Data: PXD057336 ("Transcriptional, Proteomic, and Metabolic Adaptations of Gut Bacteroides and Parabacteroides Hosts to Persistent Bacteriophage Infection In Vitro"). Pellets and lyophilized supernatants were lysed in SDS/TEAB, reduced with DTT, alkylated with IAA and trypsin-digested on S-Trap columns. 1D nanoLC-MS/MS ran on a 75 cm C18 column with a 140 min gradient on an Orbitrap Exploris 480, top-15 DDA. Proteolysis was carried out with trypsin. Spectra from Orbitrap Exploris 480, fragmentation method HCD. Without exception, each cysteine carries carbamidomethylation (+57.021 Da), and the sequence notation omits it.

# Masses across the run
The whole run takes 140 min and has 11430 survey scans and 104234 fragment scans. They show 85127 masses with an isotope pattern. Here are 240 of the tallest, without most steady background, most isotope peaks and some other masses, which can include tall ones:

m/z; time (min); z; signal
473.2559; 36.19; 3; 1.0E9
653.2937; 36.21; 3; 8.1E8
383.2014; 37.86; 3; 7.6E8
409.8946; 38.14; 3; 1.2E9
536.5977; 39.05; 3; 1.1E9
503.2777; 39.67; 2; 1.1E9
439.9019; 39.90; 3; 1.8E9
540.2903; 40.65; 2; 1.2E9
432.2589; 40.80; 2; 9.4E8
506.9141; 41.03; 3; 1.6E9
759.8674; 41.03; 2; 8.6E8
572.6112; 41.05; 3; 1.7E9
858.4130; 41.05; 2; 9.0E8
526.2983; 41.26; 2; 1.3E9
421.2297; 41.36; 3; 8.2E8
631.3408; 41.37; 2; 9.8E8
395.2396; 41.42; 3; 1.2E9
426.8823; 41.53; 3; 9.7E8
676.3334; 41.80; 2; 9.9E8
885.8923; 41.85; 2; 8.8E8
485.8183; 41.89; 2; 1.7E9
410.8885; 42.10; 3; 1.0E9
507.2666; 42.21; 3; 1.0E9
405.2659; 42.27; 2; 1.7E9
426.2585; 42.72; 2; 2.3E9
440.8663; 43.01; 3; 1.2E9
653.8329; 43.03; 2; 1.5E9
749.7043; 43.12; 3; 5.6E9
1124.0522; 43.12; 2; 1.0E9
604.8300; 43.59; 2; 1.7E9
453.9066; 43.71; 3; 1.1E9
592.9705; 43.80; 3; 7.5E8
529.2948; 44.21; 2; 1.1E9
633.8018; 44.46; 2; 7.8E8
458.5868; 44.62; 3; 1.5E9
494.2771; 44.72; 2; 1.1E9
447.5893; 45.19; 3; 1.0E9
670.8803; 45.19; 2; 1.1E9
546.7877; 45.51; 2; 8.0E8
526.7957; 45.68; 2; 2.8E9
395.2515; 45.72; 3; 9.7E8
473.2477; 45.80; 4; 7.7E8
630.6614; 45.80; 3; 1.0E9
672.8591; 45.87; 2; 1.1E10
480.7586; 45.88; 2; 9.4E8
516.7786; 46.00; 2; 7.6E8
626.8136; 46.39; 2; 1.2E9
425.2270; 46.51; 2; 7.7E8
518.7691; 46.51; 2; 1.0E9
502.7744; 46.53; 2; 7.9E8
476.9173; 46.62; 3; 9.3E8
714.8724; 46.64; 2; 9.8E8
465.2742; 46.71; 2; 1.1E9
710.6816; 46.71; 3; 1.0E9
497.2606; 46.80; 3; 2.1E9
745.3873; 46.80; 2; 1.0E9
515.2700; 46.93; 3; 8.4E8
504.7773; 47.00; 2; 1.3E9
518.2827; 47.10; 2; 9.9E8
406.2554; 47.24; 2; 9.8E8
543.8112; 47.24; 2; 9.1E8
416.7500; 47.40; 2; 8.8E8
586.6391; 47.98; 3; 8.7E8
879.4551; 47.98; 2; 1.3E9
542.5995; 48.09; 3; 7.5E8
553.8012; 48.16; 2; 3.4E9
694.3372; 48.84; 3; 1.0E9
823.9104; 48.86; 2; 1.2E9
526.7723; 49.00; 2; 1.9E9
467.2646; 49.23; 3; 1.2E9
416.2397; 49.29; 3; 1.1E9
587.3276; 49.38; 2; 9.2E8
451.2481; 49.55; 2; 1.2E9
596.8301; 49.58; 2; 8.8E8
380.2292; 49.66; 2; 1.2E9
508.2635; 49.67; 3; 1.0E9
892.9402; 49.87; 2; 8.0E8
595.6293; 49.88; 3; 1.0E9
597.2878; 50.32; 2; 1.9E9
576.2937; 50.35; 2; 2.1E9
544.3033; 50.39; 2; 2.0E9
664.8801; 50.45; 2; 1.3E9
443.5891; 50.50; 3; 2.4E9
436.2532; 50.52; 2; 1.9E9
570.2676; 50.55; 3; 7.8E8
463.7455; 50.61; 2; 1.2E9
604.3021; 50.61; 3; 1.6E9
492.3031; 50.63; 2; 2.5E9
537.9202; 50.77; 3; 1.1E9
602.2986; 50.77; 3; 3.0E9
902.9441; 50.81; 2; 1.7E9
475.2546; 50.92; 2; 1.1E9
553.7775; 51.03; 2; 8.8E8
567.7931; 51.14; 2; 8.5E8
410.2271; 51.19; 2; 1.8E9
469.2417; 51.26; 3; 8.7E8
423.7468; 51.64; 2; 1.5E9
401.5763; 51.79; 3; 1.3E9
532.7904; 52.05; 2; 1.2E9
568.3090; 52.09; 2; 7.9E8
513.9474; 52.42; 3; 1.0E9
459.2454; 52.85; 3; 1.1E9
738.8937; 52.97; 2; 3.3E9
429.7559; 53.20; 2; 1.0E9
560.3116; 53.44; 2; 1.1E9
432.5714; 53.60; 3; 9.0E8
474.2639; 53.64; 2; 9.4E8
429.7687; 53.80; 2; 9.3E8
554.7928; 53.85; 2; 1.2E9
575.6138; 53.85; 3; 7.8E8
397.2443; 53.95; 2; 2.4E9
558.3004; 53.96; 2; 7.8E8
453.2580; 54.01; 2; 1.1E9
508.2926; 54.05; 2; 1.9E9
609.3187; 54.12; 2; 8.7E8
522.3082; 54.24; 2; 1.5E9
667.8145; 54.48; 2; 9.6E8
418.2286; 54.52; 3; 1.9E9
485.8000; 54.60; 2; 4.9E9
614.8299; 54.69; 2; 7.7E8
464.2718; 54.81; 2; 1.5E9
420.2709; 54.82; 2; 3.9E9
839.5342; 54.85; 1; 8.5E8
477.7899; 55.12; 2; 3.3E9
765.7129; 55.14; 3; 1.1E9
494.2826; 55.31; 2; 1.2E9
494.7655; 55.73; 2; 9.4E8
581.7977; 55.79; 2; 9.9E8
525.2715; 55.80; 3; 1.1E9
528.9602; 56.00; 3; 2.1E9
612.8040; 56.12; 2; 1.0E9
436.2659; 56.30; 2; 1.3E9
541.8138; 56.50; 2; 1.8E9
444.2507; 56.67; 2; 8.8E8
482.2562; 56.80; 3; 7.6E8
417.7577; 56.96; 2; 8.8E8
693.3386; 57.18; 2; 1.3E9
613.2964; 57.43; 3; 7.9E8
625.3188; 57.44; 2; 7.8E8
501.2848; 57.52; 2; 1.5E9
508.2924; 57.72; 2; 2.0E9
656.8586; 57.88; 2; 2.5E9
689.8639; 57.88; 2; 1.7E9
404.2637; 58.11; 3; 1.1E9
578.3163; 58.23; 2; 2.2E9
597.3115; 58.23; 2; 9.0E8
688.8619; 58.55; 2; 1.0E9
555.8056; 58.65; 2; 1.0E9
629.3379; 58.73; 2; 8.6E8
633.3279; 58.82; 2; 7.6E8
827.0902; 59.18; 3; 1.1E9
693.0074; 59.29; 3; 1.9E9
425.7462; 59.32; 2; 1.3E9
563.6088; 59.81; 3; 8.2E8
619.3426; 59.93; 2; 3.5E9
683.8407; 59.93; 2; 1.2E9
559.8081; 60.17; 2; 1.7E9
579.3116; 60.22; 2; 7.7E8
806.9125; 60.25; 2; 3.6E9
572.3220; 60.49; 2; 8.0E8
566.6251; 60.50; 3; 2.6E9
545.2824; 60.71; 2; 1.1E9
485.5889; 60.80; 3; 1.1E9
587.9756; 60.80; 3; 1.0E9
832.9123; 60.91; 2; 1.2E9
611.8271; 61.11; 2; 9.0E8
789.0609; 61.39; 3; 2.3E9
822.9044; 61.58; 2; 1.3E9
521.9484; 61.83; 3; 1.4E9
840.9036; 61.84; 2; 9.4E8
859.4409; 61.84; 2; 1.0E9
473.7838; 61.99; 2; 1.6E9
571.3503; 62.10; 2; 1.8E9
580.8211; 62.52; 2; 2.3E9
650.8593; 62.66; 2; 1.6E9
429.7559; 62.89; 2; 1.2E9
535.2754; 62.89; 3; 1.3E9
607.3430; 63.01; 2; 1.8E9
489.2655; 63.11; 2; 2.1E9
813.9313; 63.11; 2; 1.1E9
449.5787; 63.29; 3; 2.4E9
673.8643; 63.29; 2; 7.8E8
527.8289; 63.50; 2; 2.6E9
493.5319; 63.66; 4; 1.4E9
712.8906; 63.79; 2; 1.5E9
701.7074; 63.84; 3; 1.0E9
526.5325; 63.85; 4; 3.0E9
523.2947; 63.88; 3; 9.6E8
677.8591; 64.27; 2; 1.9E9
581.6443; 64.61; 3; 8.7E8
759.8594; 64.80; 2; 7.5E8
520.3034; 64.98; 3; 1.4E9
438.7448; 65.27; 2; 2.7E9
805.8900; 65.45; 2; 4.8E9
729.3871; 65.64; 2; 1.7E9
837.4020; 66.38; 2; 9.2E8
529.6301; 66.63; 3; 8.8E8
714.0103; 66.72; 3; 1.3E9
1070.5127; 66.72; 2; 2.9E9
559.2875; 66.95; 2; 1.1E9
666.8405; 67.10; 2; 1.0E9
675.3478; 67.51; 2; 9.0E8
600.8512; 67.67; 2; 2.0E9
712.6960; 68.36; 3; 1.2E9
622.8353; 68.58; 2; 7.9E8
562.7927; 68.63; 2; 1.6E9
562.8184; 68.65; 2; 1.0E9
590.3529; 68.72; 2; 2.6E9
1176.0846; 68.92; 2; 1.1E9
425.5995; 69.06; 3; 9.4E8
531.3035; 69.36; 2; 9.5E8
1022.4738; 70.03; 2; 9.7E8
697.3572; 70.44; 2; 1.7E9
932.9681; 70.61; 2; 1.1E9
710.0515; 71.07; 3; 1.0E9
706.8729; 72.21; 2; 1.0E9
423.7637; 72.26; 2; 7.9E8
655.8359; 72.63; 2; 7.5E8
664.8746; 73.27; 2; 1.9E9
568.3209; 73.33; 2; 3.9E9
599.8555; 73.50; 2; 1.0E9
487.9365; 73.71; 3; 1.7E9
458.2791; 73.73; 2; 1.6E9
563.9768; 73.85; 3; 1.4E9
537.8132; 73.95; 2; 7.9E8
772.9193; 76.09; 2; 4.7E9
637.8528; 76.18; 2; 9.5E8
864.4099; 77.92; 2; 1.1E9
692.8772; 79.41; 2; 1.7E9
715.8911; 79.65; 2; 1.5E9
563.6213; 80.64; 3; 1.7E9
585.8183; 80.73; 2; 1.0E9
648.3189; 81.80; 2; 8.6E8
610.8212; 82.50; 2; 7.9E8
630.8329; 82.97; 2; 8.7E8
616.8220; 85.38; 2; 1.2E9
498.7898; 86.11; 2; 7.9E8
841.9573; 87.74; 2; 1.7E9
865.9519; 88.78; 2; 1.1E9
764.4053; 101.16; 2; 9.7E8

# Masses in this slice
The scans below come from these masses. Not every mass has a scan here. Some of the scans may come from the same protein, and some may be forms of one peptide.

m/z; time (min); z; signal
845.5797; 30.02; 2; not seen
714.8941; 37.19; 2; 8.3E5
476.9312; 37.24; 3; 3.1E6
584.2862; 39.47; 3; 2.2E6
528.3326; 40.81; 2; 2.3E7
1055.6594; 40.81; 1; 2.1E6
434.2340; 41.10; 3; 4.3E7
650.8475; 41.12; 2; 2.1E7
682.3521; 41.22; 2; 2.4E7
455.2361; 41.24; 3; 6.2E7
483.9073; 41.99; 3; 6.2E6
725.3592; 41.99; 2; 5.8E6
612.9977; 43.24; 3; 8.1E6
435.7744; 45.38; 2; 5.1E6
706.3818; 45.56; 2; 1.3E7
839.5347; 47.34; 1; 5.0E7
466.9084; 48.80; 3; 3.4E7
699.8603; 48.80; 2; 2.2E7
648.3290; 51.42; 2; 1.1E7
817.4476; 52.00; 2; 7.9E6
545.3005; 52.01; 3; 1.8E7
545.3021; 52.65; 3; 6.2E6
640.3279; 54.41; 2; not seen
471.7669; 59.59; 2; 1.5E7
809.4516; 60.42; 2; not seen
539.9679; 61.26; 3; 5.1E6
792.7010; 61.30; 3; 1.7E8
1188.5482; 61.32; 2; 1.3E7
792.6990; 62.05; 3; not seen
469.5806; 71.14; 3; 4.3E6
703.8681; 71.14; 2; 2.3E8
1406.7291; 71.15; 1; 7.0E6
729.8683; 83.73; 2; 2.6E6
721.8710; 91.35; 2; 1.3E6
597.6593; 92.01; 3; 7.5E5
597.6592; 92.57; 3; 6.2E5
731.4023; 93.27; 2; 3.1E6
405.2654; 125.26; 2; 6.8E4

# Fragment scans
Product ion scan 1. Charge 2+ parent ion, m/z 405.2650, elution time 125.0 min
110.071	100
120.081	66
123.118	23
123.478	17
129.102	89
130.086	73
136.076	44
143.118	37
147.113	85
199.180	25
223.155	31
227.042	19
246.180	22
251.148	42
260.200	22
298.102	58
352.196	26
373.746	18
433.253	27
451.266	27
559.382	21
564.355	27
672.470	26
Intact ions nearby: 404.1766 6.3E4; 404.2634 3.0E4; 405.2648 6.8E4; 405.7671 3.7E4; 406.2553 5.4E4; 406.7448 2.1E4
Peptide call: no peptide assigned

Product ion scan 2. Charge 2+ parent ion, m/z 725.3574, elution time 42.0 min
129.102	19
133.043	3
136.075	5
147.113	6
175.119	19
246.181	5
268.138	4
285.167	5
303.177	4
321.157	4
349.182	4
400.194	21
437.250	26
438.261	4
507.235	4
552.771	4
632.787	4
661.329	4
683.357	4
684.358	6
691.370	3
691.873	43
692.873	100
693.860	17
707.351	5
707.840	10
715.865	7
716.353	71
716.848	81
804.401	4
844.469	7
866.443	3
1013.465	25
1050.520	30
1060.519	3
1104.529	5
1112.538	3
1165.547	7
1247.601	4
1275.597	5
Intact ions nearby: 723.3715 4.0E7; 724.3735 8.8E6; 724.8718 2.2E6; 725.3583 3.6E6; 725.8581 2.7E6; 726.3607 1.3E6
Peptide call: QRDPSGSVADVYR 0.99
From: Uncharacterized protein (GKD58_09235, A0A6I2ND73, Parabacteroides distasonis)
Annotated peaks: immonium Y = 136.08; y1 = 175.12; b2-NH3 = 268.14; b2 = 285.17; b6++ = 321.16; b3 = 400.19; y3 = 437.25; b10++ = 507.24; y12++ = 661.33; p-H2O++ = 716.35; p-NH3++ = 716.85; y8 = 866.44; b10 = 1013.47; y10 = 1050.52; b11 = 1112.54; y11 = 1165.55; a12 = 1247.60; b12 = 1275.60

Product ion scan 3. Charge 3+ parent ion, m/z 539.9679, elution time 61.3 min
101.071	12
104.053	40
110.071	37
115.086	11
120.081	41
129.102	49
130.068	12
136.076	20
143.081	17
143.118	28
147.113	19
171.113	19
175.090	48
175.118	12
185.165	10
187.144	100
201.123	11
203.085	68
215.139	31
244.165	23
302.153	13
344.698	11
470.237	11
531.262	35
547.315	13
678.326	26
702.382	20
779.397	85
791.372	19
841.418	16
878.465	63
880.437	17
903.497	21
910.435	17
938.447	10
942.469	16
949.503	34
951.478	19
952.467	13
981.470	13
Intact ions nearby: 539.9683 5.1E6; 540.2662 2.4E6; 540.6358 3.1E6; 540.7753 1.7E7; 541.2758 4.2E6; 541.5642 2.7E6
Peptide call: TLAAASSLGMTEKLPK 0.90
From: Large ribosomal subunit protein uL18 (rplR, A0A3E4L2C6, Bacteroides intestinalis)
Annotated peaks: immonium M = 104.05; y1-H2O = 129.10; y1 = 147.11; a2 = 187.14; b2 = 215.14; y2 = 244.17; int(LGM) = 302.15; y14++ = 702.38; y8 = 903.50

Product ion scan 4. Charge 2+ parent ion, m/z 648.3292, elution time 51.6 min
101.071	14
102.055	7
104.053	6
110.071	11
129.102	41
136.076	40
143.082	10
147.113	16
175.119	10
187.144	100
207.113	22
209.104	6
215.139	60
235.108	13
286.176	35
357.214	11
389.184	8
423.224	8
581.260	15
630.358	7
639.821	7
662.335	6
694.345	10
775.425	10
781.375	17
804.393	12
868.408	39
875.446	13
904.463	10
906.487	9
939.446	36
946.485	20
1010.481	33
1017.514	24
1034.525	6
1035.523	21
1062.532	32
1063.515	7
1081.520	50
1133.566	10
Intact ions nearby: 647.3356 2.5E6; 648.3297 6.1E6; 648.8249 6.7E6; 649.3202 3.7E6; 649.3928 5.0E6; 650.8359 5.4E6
Compared with scan 3, the neutral mass is about 322.24 Da lighter. Shared peaks include scan 3's b2 and y1. Shifted by that mass: scan 3's y8 to 581.26 (y5 here).
Peptide call: TLAAASSLGM(+15.99)TEK 0.99
From: Large ribosomal subunit protein uL18 (rplR, A0A3E4L2C6, Bacteroides intestinalis)
Annotated peaks: immonium E = 102.06; immonium M = 104.05; y1-H2O = 129.10; int(AA) = 143.08; y1 = 147.11; a2 = 187.14; b2 = 215.14; b3 = 286.18; b4 = 357.21; y5 = 581.26; p-NH3++ = 639.82; y6 = 694.35; y7 = 781.38; y8 = 868.41; y9-CH4SO = 875.45; y9 = 939.45; y10-CH4SO = 946.49; y10 = 1010.48; y11-CH4SO = 1017.51; y11-H2O = 1063.52; y11 = 1081.52

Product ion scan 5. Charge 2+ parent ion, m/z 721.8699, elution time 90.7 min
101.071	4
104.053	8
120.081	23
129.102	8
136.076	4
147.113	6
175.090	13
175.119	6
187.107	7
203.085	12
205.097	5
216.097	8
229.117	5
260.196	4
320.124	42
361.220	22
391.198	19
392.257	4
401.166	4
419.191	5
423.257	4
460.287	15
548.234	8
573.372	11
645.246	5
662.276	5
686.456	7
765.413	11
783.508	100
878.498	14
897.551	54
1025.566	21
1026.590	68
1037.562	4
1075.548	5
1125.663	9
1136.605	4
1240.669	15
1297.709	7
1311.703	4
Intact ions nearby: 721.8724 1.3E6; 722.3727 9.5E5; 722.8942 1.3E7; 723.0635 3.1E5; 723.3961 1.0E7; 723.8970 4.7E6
Peptide call: MASQFLNDLYLK 0.99
From: Peptidylprolyl isomerase (DWX27_04350, A0AAQ0LQM7, Bacteroides intestinalis)
Annotated peaks: immonium Q = 101.07; immonium M = 104.05; immonium F = 120.08; y1-H2O = 129.10; immonium Y = 136.08; y1 = 147.11; a2 = 175.09; b2 = 203.09; y2 = 260.20; y3 = 423.26; y6 = 765.41; y7 = 878.50; y8 = 1025.57; y9-NH3 = 1136.61; y11 = 1311.70

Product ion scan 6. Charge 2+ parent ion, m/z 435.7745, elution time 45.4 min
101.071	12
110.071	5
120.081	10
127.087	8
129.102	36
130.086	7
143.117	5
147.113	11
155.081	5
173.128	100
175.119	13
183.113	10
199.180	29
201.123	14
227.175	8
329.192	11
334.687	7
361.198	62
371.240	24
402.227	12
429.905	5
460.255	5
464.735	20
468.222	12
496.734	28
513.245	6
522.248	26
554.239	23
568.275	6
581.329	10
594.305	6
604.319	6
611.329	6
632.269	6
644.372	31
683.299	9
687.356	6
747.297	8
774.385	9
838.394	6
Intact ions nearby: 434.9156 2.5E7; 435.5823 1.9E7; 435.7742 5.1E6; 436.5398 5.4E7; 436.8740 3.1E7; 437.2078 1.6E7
Peptide call: IIALANQK 0.90
From: Sporulation initiation inhibitor protein Soj (soj_3, A0A6N2W4A8, Bacteroides intestinalis)
Annotated peaks: immonium Q = 101.07; y1-H2O = 129.10; y1-NH3 = 130.09; y1 = 147.11; a2 = 199.18; b2 = 227.18; y4 = 460.26; y6 = 644.37

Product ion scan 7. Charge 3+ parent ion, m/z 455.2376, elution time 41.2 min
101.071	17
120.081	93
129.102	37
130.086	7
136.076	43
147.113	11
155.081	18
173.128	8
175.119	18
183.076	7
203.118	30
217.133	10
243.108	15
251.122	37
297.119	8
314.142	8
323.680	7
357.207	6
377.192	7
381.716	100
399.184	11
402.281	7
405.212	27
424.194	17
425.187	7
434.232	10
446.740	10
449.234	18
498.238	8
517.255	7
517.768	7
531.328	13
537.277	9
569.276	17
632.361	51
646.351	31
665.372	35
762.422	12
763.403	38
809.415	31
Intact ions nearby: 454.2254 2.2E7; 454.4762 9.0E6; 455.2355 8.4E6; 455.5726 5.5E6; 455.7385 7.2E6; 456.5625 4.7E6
Peptide call: QANQIYDEVKR 0.99
From: Sporulation initiation inhibitor protein Soj (soj_3, A0A6N2W4A8, Bacteroides intestinalis)
Annotated peaks: a1 = 101.07; immonium Y = 136.08; y1 = 175.12; b2-NH3 = 183.08; b3-NH3 = 297.12; b3 = 314.14; y5++ = 323.68; y3 = 402.28; y6++ = 405.21; b4-H2O = 424.19; p-H2O+++ = 449.23; y4 = 531.33; b5-H2O = 537.28; y5 = 646.35; y6 = 809.42

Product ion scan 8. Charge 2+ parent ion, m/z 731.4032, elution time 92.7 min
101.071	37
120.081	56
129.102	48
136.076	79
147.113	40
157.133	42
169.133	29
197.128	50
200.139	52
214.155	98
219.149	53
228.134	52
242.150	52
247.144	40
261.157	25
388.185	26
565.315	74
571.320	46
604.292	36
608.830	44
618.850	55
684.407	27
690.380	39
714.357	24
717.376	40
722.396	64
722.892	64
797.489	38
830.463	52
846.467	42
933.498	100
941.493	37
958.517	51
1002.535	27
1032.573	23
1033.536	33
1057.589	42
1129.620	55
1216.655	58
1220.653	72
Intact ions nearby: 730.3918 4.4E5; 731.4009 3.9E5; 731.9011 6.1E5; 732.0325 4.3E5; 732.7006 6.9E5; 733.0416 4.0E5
Peptide call: QIYVQLIDDLGGK 0.99
From: Large ribosomal subunit protein uL18 (rplR, A0A3E4L2C6, Bacteroides intestinalis)
Annotated peaks: a1 = 101.07; y1-H2O = 129.10; immonium Y = 136.08; y1 = 147.11; int(VQ-CO) = 200.14; a2 = 214.16; int(VQ) = 228.13; b2 = 242.15; y3 = 261.16; b3-NH3 = 388.19; y6 = 604.29; y7 = 717.38; p-H2O++ = 722.40; p-NH3++ = 722.89; y8 = 830.46; y9-NH3 = 941.49; y9 = 958.52; y10 = 1057.59; y11 = 1220.65
Another precursor seems to contribute: FVSPVSGVVTSVER, 2+, precursor 731.90. Ions: b2 = 247.14; y6 = 690.38; y8 = 846.47; y9 = 933.50; y10 = 1032.57; y11 = 1129.62; y12 = 1216.66

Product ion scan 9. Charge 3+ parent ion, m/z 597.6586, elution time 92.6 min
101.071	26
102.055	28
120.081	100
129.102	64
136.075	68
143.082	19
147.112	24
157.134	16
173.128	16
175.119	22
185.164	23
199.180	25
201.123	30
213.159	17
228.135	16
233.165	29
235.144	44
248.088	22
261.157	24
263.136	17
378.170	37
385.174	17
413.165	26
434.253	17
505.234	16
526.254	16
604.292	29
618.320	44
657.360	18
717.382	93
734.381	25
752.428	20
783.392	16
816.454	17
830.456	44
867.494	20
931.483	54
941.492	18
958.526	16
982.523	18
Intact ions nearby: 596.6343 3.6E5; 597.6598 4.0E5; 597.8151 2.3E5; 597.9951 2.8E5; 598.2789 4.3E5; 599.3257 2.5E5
Compared with scan 8, the neutral mass is about 329.16 Da heavier. Shared peaks include scan 8's y1, y3, y6, y7, y8 and y9.
Peptide call: SNKQIYVQLIDDLGGK 0.90
From: Large ribosomal subunit protein uL18 (rplR, A0A3E4L2C6, Bacteroides intestinalis)
Annotated peaks: immonium Q = 101.07; y1-H2O = 129.10; immonium Y = 136.08; y1 = 147.11; int(LGG) = 228.14; y3 = 261.16; y6 = 604.29; y7 = 717.38; b6 = 734.38; y8 = 830.46; y9-NH3 = 941.49; y9 = 958.53

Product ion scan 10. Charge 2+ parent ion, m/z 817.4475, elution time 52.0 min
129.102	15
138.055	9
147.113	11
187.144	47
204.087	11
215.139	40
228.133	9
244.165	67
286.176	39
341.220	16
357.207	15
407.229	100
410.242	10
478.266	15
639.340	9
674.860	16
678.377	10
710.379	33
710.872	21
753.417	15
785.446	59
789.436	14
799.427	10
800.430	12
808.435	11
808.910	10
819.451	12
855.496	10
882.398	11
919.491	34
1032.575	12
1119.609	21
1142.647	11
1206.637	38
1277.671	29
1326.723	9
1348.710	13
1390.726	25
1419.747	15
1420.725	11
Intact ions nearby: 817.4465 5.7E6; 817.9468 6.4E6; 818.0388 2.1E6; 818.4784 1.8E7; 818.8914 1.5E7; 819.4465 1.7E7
Against scan 3, the neutral mass is about 16.00 Da heavier. The peaks in common include scan 3's b2, y1 and y2. Shifted by that mass, divided by the ion's charge: that scan's y8 to 919.49, y14++ to 710.38.
Peptide call: TLAAASSLGM(+15.99)TEKLPK 0.99
From: Large ribosomal subunit protein uL18 (rplR, A0A3E4L2C6, Bacteroides intestinalis)
Annotated peaks: y1-H2O = 129.10; y1 = 147.11; a2 = 187.14; b2 = 215.14; y2 = 244.17; b3 = 286.18; b5-H2O = 410.24; y12++ = 639.34; y13++ = 674.86; y14-CH4SO++ = 678.38; y14++ = 710.38; p-CH4SO++ = 785.45; p-H2O++ = 808.44; y8-CH4SO = 855.50; y8 = 919.49; y9 = 1032.58; y10 = 1119.61; y11-CH4SO = 1142.65; y11 = 1206.64; y12 = 1277.67; b14-CH4SO = 1326.72; y13 = 1348.71; b14 = 1390.73; y14 = 1419.75

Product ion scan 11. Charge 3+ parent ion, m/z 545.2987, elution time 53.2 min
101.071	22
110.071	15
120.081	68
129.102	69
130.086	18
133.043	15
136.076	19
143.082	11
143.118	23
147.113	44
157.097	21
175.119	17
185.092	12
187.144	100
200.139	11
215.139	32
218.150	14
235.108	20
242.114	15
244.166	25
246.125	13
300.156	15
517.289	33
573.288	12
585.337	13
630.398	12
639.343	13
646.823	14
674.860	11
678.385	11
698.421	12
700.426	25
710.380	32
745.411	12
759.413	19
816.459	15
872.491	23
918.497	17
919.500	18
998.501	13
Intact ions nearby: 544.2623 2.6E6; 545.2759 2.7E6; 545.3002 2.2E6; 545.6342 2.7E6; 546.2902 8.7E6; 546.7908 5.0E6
The same neutral mass as scan 10, in a different charge state. Shared peaks include scan 10's b2, y1, y2, y8, y12++, y13++ and y14++.
Peptide call: TLAAASSLGM(+15.99)TEKLPK 0.90
From: Large ribosomal subunit protein uL18 (rplR, A0A3E4L2C6, Bacteroides intestinalis)
Annotated peaks: y1-H2O = 129.10; y1-NH3 = 130.09; y1 = 147.11; a2 = 187.14; b2 = 215.14; y2 = 244.17; y12++ = 639.34; y13++ = 674.86; y14-CH4SO++ = 678.39; y14++ = 710.38; y8 = 919.50

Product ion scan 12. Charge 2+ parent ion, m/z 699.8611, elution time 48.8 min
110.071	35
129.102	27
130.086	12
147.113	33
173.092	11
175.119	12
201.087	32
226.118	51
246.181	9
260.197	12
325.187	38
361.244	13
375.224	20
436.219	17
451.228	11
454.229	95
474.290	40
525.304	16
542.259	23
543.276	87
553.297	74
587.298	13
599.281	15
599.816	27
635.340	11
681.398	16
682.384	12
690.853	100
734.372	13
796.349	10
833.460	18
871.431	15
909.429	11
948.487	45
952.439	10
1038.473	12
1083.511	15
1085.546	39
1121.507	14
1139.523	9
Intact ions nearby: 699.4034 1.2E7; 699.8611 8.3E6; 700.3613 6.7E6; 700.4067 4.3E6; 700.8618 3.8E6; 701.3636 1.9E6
Peptide call: EAIHDTEIETLK 0.99
From: Sporulation initiation inhibitor protein Soj (soj_3, A0A6N2W4A8, Bacteroides intestinalis)
Annotated peaks: immonium H = 110.07; y1-H2O = 129.10; y1-NH3 = 130.09; y1 = 147.11; a2 = 173.09; b2 = 201.09; y2 = 260.20; y3 = 361.24; b4 = 451.23; y9++ = 543.28; y10++ = 599.82; y11++ = 635.34; p-H2O++ = 690.85; b7 = 796.35; y7 = 833.46; b8 = 909.43; y8 = 948.49; b9 = 1038.47; y9 = 1085.55; b10-H2O = 1121.51; b10 = 1139.52

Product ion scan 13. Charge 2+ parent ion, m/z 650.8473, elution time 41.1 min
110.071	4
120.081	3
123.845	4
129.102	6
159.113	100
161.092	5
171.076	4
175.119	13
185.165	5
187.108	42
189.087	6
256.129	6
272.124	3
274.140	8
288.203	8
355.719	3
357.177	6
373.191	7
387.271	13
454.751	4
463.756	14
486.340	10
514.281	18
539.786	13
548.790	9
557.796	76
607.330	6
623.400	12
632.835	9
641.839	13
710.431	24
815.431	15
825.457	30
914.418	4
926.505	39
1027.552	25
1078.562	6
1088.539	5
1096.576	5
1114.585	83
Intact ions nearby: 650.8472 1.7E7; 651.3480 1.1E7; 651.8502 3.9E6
Peptide call: SVSTTDSHVVLR 0.99
From: PaaI family thioesterase (DWX27_18545, A0AAQ0LKD4, Bacteroides intestinalis)
Annotated peaks: immonium H = 110.07; a2 = 159.11; int(ST-CO) = 161.09; int(ST-H2O) = 171.08; y1 = 175.12; b2 = 187.11; int(ST) = 189.09; b3-H2O = 256.13; b3 = 274.14; y2 = 288.20; y6++ = 355.72; b4-H2O = 357.18; y3 = 387.27; y8-H2O++ = 454.75; y8++ = 463.76; y4 = 486.34; y9++ = 514.28; y10-H2O++ = 548.79; y10++ = 557.80; y11++ = 607.33; y5 = 623.40; p-H2O++ = 641.84; y6 = 710.43; y7 = 825.46; b9 = 914.42; y8 = 926.51; y9 = 1027.55; y10-H2O = 1096.58; y10 = 1114.59

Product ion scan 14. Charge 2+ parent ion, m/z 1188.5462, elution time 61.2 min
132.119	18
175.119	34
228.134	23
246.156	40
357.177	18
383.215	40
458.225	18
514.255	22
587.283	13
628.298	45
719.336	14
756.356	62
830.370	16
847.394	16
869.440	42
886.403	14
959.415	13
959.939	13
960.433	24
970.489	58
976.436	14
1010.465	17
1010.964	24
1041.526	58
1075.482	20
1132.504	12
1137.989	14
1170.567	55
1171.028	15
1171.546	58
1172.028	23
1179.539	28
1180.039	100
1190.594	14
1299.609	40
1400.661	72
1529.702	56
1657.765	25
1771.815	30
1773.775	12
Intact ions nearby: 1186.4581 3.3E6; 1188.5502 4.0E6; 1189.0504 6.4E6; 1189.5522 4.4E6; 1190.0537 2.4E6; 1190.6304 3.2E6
Peptide call: LNETFNQETEEATLQNMHAR 0.99
From: Peptidylprolyl isomerase (DWX27_04350, A0AAQ0LQM7, Bacteroides intestinalis)
Annotated peaks: y1 = 175.12; b2 = 228.13; y2 = 246.16; b3 = 357.18; y3 = 383.22; b4 = 458.23; y4 = 514.26; b5-H2O = 587.28; y5 = 628.30; b6 = 719.34; y6 = 756.36; b7-NH3 = 830.37; b7 = 847.39; y7 = 869.44; y15++ = 886.40; b8-NH3 = 959.42; y16++ = 959.94; y16++ M+1 = 960.43; y8 = 970.49; b8 = 976.44; y17++ = 1010.47; y17++ M+1 = 1010.96; y9 = 1041.53; y10 = 1170.57; p-H2O++ = 1179.54; p-NH3++ = 1180.04; y11 = 1299.61; y12 = 1400.66; y13 = 1529.70; y14 = 1657.77; y15 = 1771.82

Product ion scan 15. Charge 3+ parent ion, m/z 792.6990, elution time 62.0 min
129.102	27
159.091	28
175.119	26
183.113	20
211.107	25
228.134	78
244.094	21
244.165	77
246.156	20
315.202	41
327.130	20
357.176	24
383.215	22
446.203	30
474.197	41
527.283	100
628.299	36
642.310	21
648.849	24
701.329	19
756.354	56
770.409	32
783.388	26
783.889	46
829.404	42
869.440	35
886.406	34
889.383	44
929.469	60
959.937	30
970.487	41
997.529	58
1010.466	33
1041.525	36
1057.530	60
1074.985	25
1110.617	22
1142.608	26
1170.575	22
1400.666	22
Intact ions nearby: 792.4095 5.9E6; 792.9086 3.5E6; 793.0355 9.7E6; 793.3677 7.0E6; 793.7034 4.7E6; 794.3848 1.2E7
Same neutral mass as scan 14, at another charge. Shared peaks include scan 14's y7, y8, y9, y10, y12, y15++, y16++ and y17++.
Peptide call: LNETFNQETEEATLQNMHAR 0.99
From: Peptidylprolyl isomerase (DWX27_04350, A0AAQ0LQM7, Bacteroides intestinalis)
Annotated peaks: y1 = 175.12; b2-NH3 = 211.11; b2 = 228.13; int(NE) = 244.09; y2 = 246.16; b3 = 357.18; y3 = 383.22; y5 = 628.30; b6-H2O = 701.33; y6 = 756.35; y7 = 869.44; y15++ = 886.41; y16++ = 959.94; y8 = 970.49; y17++ = 1010.47; y9 = 1041.53; y18++ = 1074.99; y10 = 1170.58; y12 = 1400.67

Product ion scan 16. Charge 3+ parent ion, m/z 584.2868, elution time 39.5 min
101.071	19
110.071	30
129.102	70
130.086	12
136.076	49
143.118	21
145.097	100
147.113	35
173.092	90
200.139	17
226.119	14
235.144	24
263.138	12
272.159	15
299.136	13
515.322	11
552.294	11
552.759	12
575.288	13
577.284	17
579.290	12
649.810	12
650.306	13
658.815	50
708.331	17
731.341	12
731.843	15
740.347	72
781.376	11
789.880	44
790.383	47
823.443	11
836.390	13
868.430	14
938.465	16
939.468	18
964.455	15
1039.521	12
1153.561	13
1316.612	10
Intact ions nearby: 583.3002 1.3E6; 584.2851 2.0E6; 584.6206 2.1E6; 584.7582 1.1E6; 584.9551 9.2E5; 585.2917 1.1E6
Peptide call: TAVYYNTDHTHTSLK 0.99
From: Putative rhamnogalacturonan acetylesterase YesY (yesY, A0A6N2R1T7, Bacteroides intestinalis)
Annotated peaks: immonium H = 110.07; y1-H2O = 129.10; y1-NH3 = 130.09; immonium Y = 136.08; a2 = 145.10; y1 = 147.11; b2 = 173.09; int(VY-CO) = 235.14; int(VY) = 263.14; b3 = 272.16; y10++ = 577.28; y11-H2O++ = 649.81; y11-NH3++ = 650.31; y11++ = 658.82; y12-H2O++ = 731.34; y12-H2O++ M+1 = 731.84; y12++ = 740.35; y13++ = 789.88; y13++ M+1 = 790.38; y7 = 823.44; y8 = 938.47; y8 M+1 = 939.47; y9 = 1039.52; y10 = 1153.56; y11 = 1316.61

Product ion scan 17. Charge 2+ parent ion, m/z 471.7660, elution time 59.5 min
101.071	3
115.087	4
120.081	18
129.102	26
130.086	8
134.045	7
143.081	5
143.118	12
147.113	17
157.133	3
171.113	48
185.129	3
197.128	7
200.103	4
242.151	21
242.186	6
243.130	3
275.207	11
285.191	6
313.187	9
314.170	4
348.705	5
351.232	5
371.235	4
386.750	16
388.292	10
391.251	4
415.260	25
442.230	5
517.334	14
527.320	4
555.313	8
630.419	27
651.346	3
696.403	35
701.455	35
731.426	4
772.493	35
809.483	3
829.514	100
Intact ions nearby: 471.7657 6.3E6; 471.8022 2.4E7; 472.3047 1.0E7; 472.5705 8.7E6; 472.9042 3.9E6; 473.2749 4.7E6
Peptide call: none found

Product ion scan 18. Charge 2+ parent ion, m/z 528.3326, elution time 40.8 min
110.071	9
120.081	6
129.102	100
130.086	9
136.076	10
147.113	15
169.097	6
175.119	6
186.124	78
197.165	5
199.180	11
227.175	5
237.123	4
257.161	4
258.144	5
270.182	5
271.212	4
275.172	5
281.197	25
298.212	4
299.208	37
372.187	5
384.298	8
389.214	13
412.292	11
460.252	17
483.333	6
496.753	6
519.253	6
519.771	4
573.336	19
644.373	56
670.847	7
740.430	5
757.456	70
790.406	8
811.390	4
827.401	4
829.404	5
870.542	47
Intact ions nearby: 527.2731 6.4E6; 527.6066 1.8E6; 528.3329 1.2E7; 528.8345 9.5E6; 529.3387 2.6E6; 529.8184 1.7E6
Compared with scan 6, this peptide measures about 185.12 Da heavier. Recurring here: that scan's y1, y4 and y6. Moved by the same mass: that scan's b2 to 412.29 (b4 here).
Peptide call: GKIIALANQK 0.99
From: Sporulation initiation inhibitor protein Soj (soj_3, A0A6N2W4A8, Bacteroides intestinalis)
Annotated peaks: y1-H2O = 129.10; y1-NH3 = 130.09; y1 = 147.11; b2-NH3 = 169.10; b2 = 186.12; int(II-CO) = 199.18; int(II) = 227.18; y2-H2O = 257.16; y2-NH3 = 258.14; a3 = 271.21; y2 = 275.17; b3-H2O = 281.20; int(IIA) = 298.21; b3 = 299.21; y3-NH3 = 372.19; a4 = 384.30; y3 = 389.21; b4 = 412.29; y4 = 460.25; b5 = 483.33; y5 = 573.34; y6 = 644.37; y7-NH3 = 740.43; y7 = 757.46; y8 = 870.54

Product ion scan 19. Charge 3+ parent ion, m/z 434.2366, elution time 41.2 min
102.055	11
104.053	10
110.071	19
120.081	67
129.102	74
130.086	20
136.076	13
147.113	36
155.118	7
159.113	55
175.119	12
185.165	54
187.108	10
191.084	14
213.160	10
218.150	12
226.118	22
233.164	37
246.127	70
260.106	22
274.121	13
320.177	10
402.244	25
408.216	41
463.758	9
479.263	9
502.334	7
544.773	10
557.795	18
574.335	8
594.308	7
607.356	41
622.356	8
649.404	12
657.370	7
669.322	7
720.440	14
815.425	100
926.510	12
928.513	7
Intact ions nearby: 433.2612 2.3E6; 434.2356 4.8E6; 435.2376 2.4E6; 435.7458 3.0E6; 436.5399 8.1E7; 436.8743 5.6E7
Peptide call: IVCIPQDKEAK 0.90
From: Lipoprotein (DWX27_15325, A0AAQ0LQV6, Bacteroides intestinalis)
Annotated peaks: immonium E = 102.06; y1-H2O = 129.10; y1-NH3 = 130.09; y1 = 147.11; a2 = 185.17; b2 = 213.16; y2 = 218.15; y7++ = 408.22; y9++ = 544.77; y10++ = 594.31; int(PQDKEA) = 669.32; y7 = 815.43; y8 = 928.51

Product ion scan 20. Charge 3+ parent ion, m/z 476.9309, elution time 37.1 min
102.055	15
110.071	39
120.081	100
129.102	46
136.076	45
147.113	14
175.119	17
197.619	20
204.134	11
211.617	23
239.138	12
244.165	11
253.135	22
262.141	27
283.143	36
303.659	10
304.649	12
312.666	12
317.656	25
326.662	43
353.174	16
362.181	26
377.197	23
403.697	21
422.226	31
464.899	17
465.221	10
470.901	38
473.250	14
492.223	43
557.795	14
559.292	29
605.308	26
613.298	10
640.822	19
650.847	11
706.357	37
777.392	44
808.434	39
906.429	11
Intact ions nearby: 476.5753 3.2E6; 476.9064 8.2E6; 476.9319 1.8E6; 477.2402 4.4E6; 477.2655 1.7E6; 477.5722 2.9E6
Peptide call: KSVSTTDSHVVLR 0.90
From: PaaI family thioesterase (DWX27_18545, A0AAQ0LKD4, Bacteroides intestinalis)
Annotated peaks: immonium H = 110.07; y1 = 175.12; b8++ = 403.70; y10++ = 557.80; y12++ = 650.85; y7-NH3 = 808.43
Another precursor seems to contribute: RAGHTEATIDMAR, 3+, precursor 476.91. Ions: y3 = 377.20; b4 = 422.23; y4 = 492.22; y5 = 605.31; y6 = 706.36; y7 = 777.39; y8 = 906.43

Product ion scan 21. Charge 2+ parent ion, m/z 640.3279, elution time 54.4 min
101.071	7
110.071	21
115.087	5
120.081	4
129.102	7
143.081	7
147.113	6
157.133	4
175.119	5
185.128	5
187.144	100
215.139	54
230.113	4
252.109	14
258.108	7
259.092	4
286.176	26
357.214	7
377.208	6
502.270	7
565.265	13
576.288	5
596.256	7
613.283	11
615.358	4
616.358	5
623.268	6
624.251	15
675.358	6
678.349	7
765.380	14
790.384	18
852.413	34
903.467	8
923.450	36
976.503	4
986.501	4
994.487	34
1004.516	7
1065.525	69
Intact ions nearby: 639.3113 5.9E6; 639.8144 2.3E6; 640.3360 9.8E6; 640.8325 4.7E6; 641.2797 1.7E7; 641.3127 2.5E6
Against scan 4, the neutral mass is about 16.00 Da lighter. The peaks in common include that scan's b2, b3, b4 and y1. Shifted by that mass: that scan's y5 to 565.27, y6 to 678.35, y7 to 765.38, y8 to 852.41, y9 to 923.45.
Peptide call: TLAAASSLGMTEK 0.90
From: Large ribosomal subunit protein uL18 (rplR, A0A3E4L2C6, Bacteroides intestinalis)
Annotated peaks: int(AA-CO) = 115.09; y1-H2O = 129.10; int(AA) = 143.08; y1 = 147.11; int(LA-CO) = 157.13; int(LA) = 185.13; a2 = 187.14; b2 = 215.14; int(AAS) = 230.11; b3 = 286.18; b4 = 357.21; y5 = 565.27; y6 = 678.35; y7 = 765.38; y8 = 852.41; b10 = 903.47; y9 = 923.45; b11-H2O = 986.50; y10 = 994.49; b11 = 1004.52; y11 = 1065.53

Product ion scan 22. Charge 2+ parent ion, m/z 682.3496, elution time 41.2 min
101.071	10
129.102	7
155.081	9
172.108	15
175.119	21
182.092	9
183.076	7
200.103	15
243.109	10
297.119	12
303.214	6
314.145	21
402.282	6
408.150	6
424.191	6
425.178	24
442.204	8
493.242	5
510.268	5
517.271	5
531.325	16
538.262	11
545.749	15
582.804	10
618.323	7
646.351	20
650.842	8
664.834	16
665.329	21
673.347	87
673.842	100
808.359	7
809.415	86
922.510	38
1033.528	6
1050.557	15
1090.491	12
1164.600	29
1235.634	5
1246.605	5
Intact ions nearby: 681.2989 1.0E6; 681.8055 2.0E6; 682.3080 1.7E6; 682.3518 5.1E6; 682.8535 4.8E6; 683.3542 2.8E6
Same neutral mass as scan 7, at another charge and at about the same time. Recurring here: scan 7's b3, y1, y3, y4, y5 and y6.
Peptide call: QANQIYDEVKR 0.99
From: Sporulation initiation inhibitor protein Soj (soj_3, A0A6N2W4A8, Bacteroides intestinalis)
Annotated peaks: a1 = 101.07; a2 = 172.11; y1 = 175.12; b2-H2O = 182.09; b2-NH3 = 183.08; b2 = 200.10; int(NQ) = 243.11; b3-NH3 = 297.12; y2 = 303.21; b3 = 314.15; y3 = 402.28; b4-H2O = 424.19; b4-NH3 = 425.18; b4 = 442.20; y8-NH3++ = 517.27; y4 = 531.33; b5-NH3 = 538.26; y9++ = 582.80; y10++ = 618.32; y5 = 646.35; p-H2O++ = 673.35; p-NH3++ = 673.84; y6 = 809.42; y8-NH3 = 1033.53; y8 = 1050.56; y9 = 1164.60; y10 = 1235.63

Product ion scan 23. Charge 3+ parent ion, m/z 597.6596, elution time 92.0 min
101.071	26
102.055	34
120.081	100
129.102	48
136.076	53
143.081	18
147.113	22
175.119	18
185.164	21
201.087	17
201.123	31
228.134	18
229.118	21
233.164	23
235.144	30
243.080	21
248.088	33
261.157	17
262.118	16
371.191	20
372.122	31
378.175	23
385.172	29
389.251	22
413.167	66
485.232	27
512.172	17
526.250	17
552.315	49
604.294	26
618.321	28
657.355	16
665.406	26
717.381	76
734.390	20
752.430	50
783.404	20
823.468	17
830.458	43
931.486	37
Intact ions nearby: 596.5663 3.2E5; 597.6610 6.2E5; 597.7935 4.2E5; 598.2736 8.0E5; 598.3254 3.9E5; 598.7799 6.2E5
Same precursor as scan 9. Recurring here: scan 9's b6, y1, y3, y6, y7 and y8.
Peptide call: SNKQIYVQLIDDLGGK 0.90
From: Large ribosomal subunit protein uL18 (rplR, A0A3E4L2C6, Bacteroides intestinalis)
Annotated peaks: immonium Q = 101.07; y1-H2O = 129.10; immonium Y = 136.08; y1 = 147.11; int(LGG) = 228.13; y3 = 261.16; y6 = 604.29; y7 = 717.38; b6 = 734.39; y8 = 830.46

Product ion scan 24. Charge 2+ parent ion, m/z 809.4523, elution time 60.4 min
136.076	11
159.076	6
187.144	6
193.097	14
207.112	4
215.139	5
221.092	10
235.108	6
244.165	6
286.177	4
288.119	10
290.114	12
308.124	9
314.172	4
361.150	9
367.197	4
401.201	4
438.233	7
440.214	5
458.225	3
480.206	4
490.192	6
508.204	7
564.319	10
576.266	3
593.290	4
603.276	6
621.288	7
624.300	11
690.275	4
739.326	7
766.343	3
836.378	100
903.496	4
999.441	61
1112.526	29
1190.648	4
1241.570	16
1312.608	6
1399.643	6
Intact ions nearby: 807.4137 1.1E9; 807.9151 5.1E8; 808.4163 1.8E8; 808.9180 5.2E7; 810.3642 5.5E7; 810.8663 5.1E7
The same neutral mass as scan 3, in a different charge state. Shared peaks include that scan's b2, y2 and y8.
Peptide call: TLAAASSLGMTEKLPK 0.90
From: Large ribosomal subunit protein uL18 (rplR, A0A3E4L2C6, Bacteroides intestinalis)
Annotated peaks: a2 = 187.14; b2 = 215.14; y2 = 244.17; b3 = 286.18; y8 = 903.50; y11 = 1190.65
Another precursor seems to contribute: GYSAELYPDGEAGYK, 2+, precursor 810.36. Ions: b2 = 221.09; b3 = 308.12; y3 = 367.20; y4 = 438.23; b5 = 508.20; b6 = 621.29; y6 = 624.30; y7 = 739.33; y8 = 836.38; y9 = 999.44; y10 = 1112.53; y11 = 1241.57; y12 = 1312.61; y13 = 1399.64

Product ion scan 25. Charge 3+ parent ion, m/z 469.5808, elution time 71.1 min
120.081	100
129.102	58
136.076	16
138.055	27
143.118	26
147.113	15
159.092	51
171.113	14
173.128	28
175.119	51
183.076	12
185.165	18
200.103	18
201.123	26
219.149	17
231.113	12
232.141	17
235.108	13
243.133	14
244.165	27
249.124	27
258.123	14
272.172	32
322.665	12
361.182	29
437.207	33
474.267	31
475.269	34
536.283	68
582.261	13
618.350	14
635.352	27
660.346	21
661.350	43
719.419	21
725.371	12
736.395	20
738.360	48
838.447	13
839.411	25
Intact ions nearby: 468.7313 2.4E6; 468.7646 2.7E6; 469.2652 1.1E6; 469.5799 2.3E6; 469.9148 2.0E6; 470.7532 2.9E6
Peptide call: AQEAGITTVVFDR 0.99
From: Large ribosomal subunit protein uL18 (rplR, A0A3E4L2C6, Bacteroides intestinalis)
Annotated peaks: immonium F = 120.08; y1 = 175.12; b2-NH3 = 183.08; b2 = 200.10; y4 = 536.28; y5 = 635.35; y6 = 736.40

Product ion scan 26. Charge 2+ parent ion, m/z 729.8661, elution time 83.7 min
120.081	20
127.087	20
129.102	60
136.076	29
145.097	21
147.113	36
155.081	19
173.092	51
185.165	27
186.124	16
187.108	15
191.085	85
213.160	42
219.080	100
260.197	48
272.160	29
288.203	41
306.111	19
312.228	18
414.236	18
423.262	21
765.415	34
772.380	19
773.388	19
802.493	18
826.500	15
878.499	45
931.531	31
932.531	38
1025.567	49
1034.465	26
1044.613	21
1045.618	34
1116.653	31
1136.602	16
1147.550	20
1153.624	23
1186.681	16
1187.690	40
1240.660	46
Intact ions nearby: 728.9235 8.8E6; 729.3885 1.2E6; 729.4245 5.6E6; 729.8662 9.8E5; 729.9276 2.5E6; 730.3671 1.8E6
Relative to scan 5, the neutral mass is about 15.99 Da heavier. The peaks in common include that scan's y1, y2, y3, y6, y7 and y8. Moved by the same mass: scan 5's b2 to 219.08.
Peptide call: M(+15.99)ASQFLNDLYLK 0.99
From: Peptidylprolyl isomerase (DWX27_04350, A0AAQ0LQM7, Bacteroides intestinalis)
Annotated peaks: immonium F = 120.08; y1-H2O = 129.10; immonium Y = 136.08; y1 = 147.11; b2-CH4SO = 155.08; a2 = 191.09; b2 = 219.08; y2 = 260.20; b3 = 306.11; y3 = 423.26; y6 = 765.42; y7 = 878.50; y8 = 1025.57; y9-NH3 = 1136.60; y9 = 1153.62; y10 = 1240.66

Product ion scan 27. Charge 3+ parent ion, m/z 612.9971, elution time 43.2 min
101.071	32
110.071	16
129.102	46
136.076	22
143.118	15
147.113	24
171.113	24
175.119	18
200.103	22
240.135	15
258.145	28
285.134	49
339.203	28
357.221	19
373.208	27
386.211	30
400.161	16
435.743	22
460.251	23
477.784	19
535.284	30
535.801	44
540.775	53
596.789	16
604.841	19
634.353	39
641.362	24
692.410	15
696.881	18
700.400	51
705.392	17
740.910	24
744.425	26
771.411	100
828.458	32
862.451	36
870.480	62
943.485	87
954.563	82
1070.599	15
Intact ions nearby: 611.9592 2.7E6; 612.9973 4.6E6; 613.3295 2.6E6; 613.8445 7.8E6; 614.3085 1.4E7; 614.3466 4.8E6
Peptide call: LGDAAQAQQPLATKAPEK 0.99
From: Uncharacterized protein (GKD58_09235, A0A6I2ND73, Parabacteroides distasonis)
Annotated peaks: immonium Q = 101.07; y1-H2O = 129.10; a2 = 143.12; y1 = 147.11; b2 = 171.11; a3 = 258.15; int(QPL) = 339.20; y3 = 373.21; y9++ = 477.78; y12++ = 641.36; y13-NH3++ = 696.88; y13++ = 705.39; y14++ = 740.91; y7 = 744.43; y17++ = 862.45; y9 = 954.56

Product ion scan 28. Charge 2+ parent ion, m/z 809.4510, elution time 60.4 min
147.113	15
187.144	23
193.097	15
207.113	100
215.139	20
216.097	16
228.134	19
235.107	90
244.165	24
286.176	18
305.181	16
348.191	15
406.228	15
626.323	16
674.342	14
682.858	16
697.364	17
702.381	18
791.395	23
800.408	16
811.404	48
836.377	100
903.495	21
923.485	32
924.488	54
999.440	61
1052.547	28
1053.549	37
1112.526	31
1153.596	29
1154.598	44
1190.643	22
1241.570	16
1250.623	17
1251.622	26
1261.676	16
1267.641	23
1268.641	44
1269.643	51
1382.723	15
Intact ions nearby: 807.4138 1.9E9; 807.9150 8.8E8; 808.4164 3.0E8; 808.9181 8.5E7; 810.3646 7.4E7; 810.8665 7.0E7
The same precursor as scan 24 and at about the same time. Recurring here: scan 24's b2, b3, y2, y8 and y11.
Peptide call: TLAAASSLGMTEKLPK 0.90
From: Large ribosomal subunit protein uL18 (rplR, A0A3E4L2C6, Bacteroides intestinalis)
Annotated peaks: y1 = 147.11; a2 = 187.14; b2 = 215.14; y2 = 244.17; b3 = 286.18; y14++ = 702.38; y8 = 903.50; y11 = 1190.64; y12 = 1261.68
Another precursor seems to contribute: GYSAELYPDGEAGYK, 2+, precursor 810.36. Ions: y8 = 836.38; y9 = 999.44; y10 = 1112.53; y11 = 1241.57

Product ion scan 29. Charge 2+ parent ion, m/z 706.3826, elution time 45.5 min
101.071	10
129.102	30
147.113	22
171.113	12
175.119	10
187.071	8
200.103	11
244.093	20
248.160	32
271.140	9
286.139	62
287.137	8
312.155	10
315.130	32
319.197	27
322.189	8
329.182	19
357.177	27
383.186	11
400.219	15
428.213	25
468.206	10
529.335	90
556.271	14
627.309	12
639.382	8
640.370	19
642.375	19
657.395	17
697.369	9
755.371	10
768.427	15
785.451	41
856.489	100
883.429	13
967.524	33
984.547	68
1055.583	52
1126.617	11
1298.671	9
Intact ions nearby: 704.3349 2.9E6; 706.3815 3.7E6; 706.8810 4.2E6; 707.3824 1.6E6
Compared with scan 27, this peptide measures about 425.22 Da lighter. Shared peaks include scan 27's b2 and y1. Moved by the same mass: scan 27's y7 to 319.20 (y3 here), y9 to 529.34 (y5 here).
Peptide call: LGDAAQAQQPLATK 0.99
From: Uncharacterized protein (GKD58_09235, A0A6I2ND73, Parabacteroides distasonis)
Annotated peaks: immonium Q = 101.07; y1-H2O = 129.10; y1 = 147.11; b2 = 171.11; int(DA) = 187.07; int(AQ) = 200.10; int(GDA) = 244.09; y2 = 248.16; int(AAQ) = 271.14; b3 = 286.14; int(GDAA) = 315.13; y3 = 319.20; a4 = 329.18; b4 = 357.18; a5 = 400.22; b5 = 428.21; y5 = 529.34; b6 = 556.27; b7 = 627.31; y6-H2O = 639.38; y6-NH3 = 640.37; y6 = 657.40; p-H2O++ = 697.37; b8 = 755.37; y7-NH3 = 768.43; y7 = 785.45; y8 = 856.49; b9 = 883.43; y9-NH3 = 967.52; y9 = 984.55; y10 = 1055.58; y11 = 1126.62; y13 = 1298.67

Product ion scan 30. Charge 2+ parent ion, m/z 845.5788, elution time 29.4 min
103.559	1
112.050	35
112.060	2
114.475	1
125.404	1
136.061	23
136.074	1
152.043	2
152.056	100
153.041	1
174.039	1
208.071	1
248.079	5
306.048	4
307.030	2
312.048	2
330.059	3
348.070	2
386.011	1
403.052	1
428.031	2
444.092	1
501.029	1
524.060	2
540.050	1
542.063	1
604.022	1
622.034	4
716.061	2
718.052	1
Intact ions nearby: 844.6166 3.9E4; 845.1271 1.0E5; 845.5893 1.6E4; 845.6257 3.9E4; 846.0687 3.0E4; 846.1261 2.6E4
Peptide call: no confident match

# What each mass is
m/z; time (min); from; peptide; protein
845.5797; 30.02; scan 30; no label; -
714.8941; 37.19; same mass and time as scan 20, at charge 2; KSVSTTDSHVVLR; PaaI family thioesterase (A0AAQ0LKD4)
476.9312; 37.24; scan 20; KSVSTTDSHVVLR; PaaI family thioesterase (A0AAQ0LKD4)
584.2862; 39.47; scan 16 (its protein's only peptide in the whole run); TAVYYNTDHTHTSLK; yesY (rests on one peptide)
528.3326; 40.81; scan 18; GKIIALANQK; Sporulation initiation inhibitor protein Soj (A0A6N2W4A8)
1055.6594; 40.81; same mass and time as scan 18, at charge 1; GKIIALANQK; Sporulation initiation inhibitor protein Soj (A0A6N2W4A8)
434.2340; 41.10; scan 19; IVCIPQDKEAK; Lipoprotein (A0AAQ0LQV6)
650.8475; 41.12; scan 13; SVSTTDSHVVLR; PaaI family thioesterase (A0AAQ0LKD4)
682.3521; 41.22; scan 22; QANQIYDEVKR; Sporulation initiation inhibitor protein Soj (A0A6N2W4A8)
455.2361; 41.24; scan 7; QANQIYDEVKR; Sporulation initiation inhibitor protein Soj (A0A6N2W4A8)
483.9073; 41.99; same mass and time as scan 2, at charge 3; QRDPSGSVADVYR; Uncharacterized protein (A0A6I2ND73)
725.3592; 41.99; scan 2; QRDPSGSVADVYR; Uncharacterized protein (A0A6I2ND73)
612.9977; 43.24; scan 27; LGDAAQAQQPLATKAPEK; Uncharacterized protein (A0A6I2ND73)
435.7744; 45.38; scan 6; IIALANQK; Sporulation initiation inhibitor protein Soj (A0A6N2W4A8)
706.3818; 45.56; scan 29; LGDAAQAQQPLATK; Uncharacterized protein (A0A6I2ND73)
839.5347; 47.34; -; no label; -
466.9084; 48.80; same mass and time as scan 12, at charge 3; EAIHDTEIETLK; Sporulation initiation inhibitor protein Soj (A0A6N2W4A8)
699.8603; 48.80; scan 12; EAIHDTEIETLK; Sporulation initiation inhibitor protein Soj (A0A6N2W4A8)
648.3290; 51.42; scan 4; TLAAASSLGM(+15.99)TEK; rplR
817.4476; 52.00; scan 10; TLAAASSLGM(+15.99)TEKLPK; rplR
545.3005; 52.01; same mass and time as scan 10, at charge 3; TLAAASSLGM(+15.99)TEKLPK; rplR
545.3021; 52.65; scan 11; TLAAASSLGM(+15.99)TEKLPK; rplR
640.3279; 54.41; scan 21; TLAAASSLGMTEK; rplR
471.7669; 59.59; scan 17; no label; -
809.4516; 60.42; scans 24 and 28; TLAAASSLGMTEKLPK; rplR
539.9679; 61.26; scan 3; TLAAASSLGMTEKLPK; rplR
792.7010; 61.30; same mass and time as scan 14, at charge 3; LNETFNQETEEATLQNMHAR; Peptidylprolyl isomerase (A0AAQ0LQM7)
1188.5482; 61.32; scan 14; LNETFNQETEEATLQNMHAR; Peptidylprolyl isomerase (A0AAQ0LQM7)
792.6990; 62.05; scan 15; LNETFNQETEEATLQNMHAR; Peptidylprolyl isomerase (A0AAQ0LQM7)
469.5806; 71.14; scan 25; AQEAGITTVVFDR; rplR
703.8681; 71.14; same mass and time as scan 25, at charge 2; AQEAGITTVVFDR; rplR
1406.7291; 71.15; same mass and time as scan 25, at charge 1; AQEAGITTVVFDR; rplR
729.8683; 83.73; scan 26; M(+15.99)ASQFLNDLYLK; Peptidylprolyl isomerase (A0AAQ0LQM7)
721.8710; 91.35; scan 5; MASQFLNDLYLK; Peptidylprolyl isomerase (A0AAQ0LQM7)
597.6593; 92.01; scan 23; SNKQIYVQLIDDLGGK; rplR
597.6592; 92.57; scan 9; SNKQIYVQLIDDLGGK; rplR
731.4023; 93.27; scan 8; QIYVQLIDDLGGK; rplR
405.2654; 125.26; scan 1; no label; -

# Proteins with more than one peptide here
- Scans 2, 27 and 29: 3 peptides of Uncharacterized protein (GKD58_09235, A0A6I2ND73, Parabacteroides distasonis). These scans cover residues 27-44 and 161-173 of its 252 residues.
- Scans 3, 4, 8, 9, 10, 11, 21, 23, 24, 25 and 28: 5 peptides of Large ribosomal subunit protein uL18 (rplR, A0A3E4L2C6, Bacteroides intestinalis). These scans cover residues 33-64 and 79-91 of its 114 residues.
- Scans 5, 14, 15 and 26: 2 peptides of Peptidylprolyl isomerase (DWX27_04350, A0AAQ0LQM7, Bacteroides intestinalis). These scans cover residues 670-701 of its 712 residues.
- Scans 6, 7, 12, 18 and 22: 4 peptides of Sporulation initiation inhibitor protein Soj (soj_3, A0A6N2W4A8, Bacteroides intestinalis). These scans cover residues 2-11, 72-83 and 192-202 of its 254 residues.
- Scans 13 and 20: 2 peptides of PaaI family thioesterase (DWX27_18545, A0AAQ0LKD4, Bacteroides intestinalis). These scans cover residues 91-103 of its 163 residues.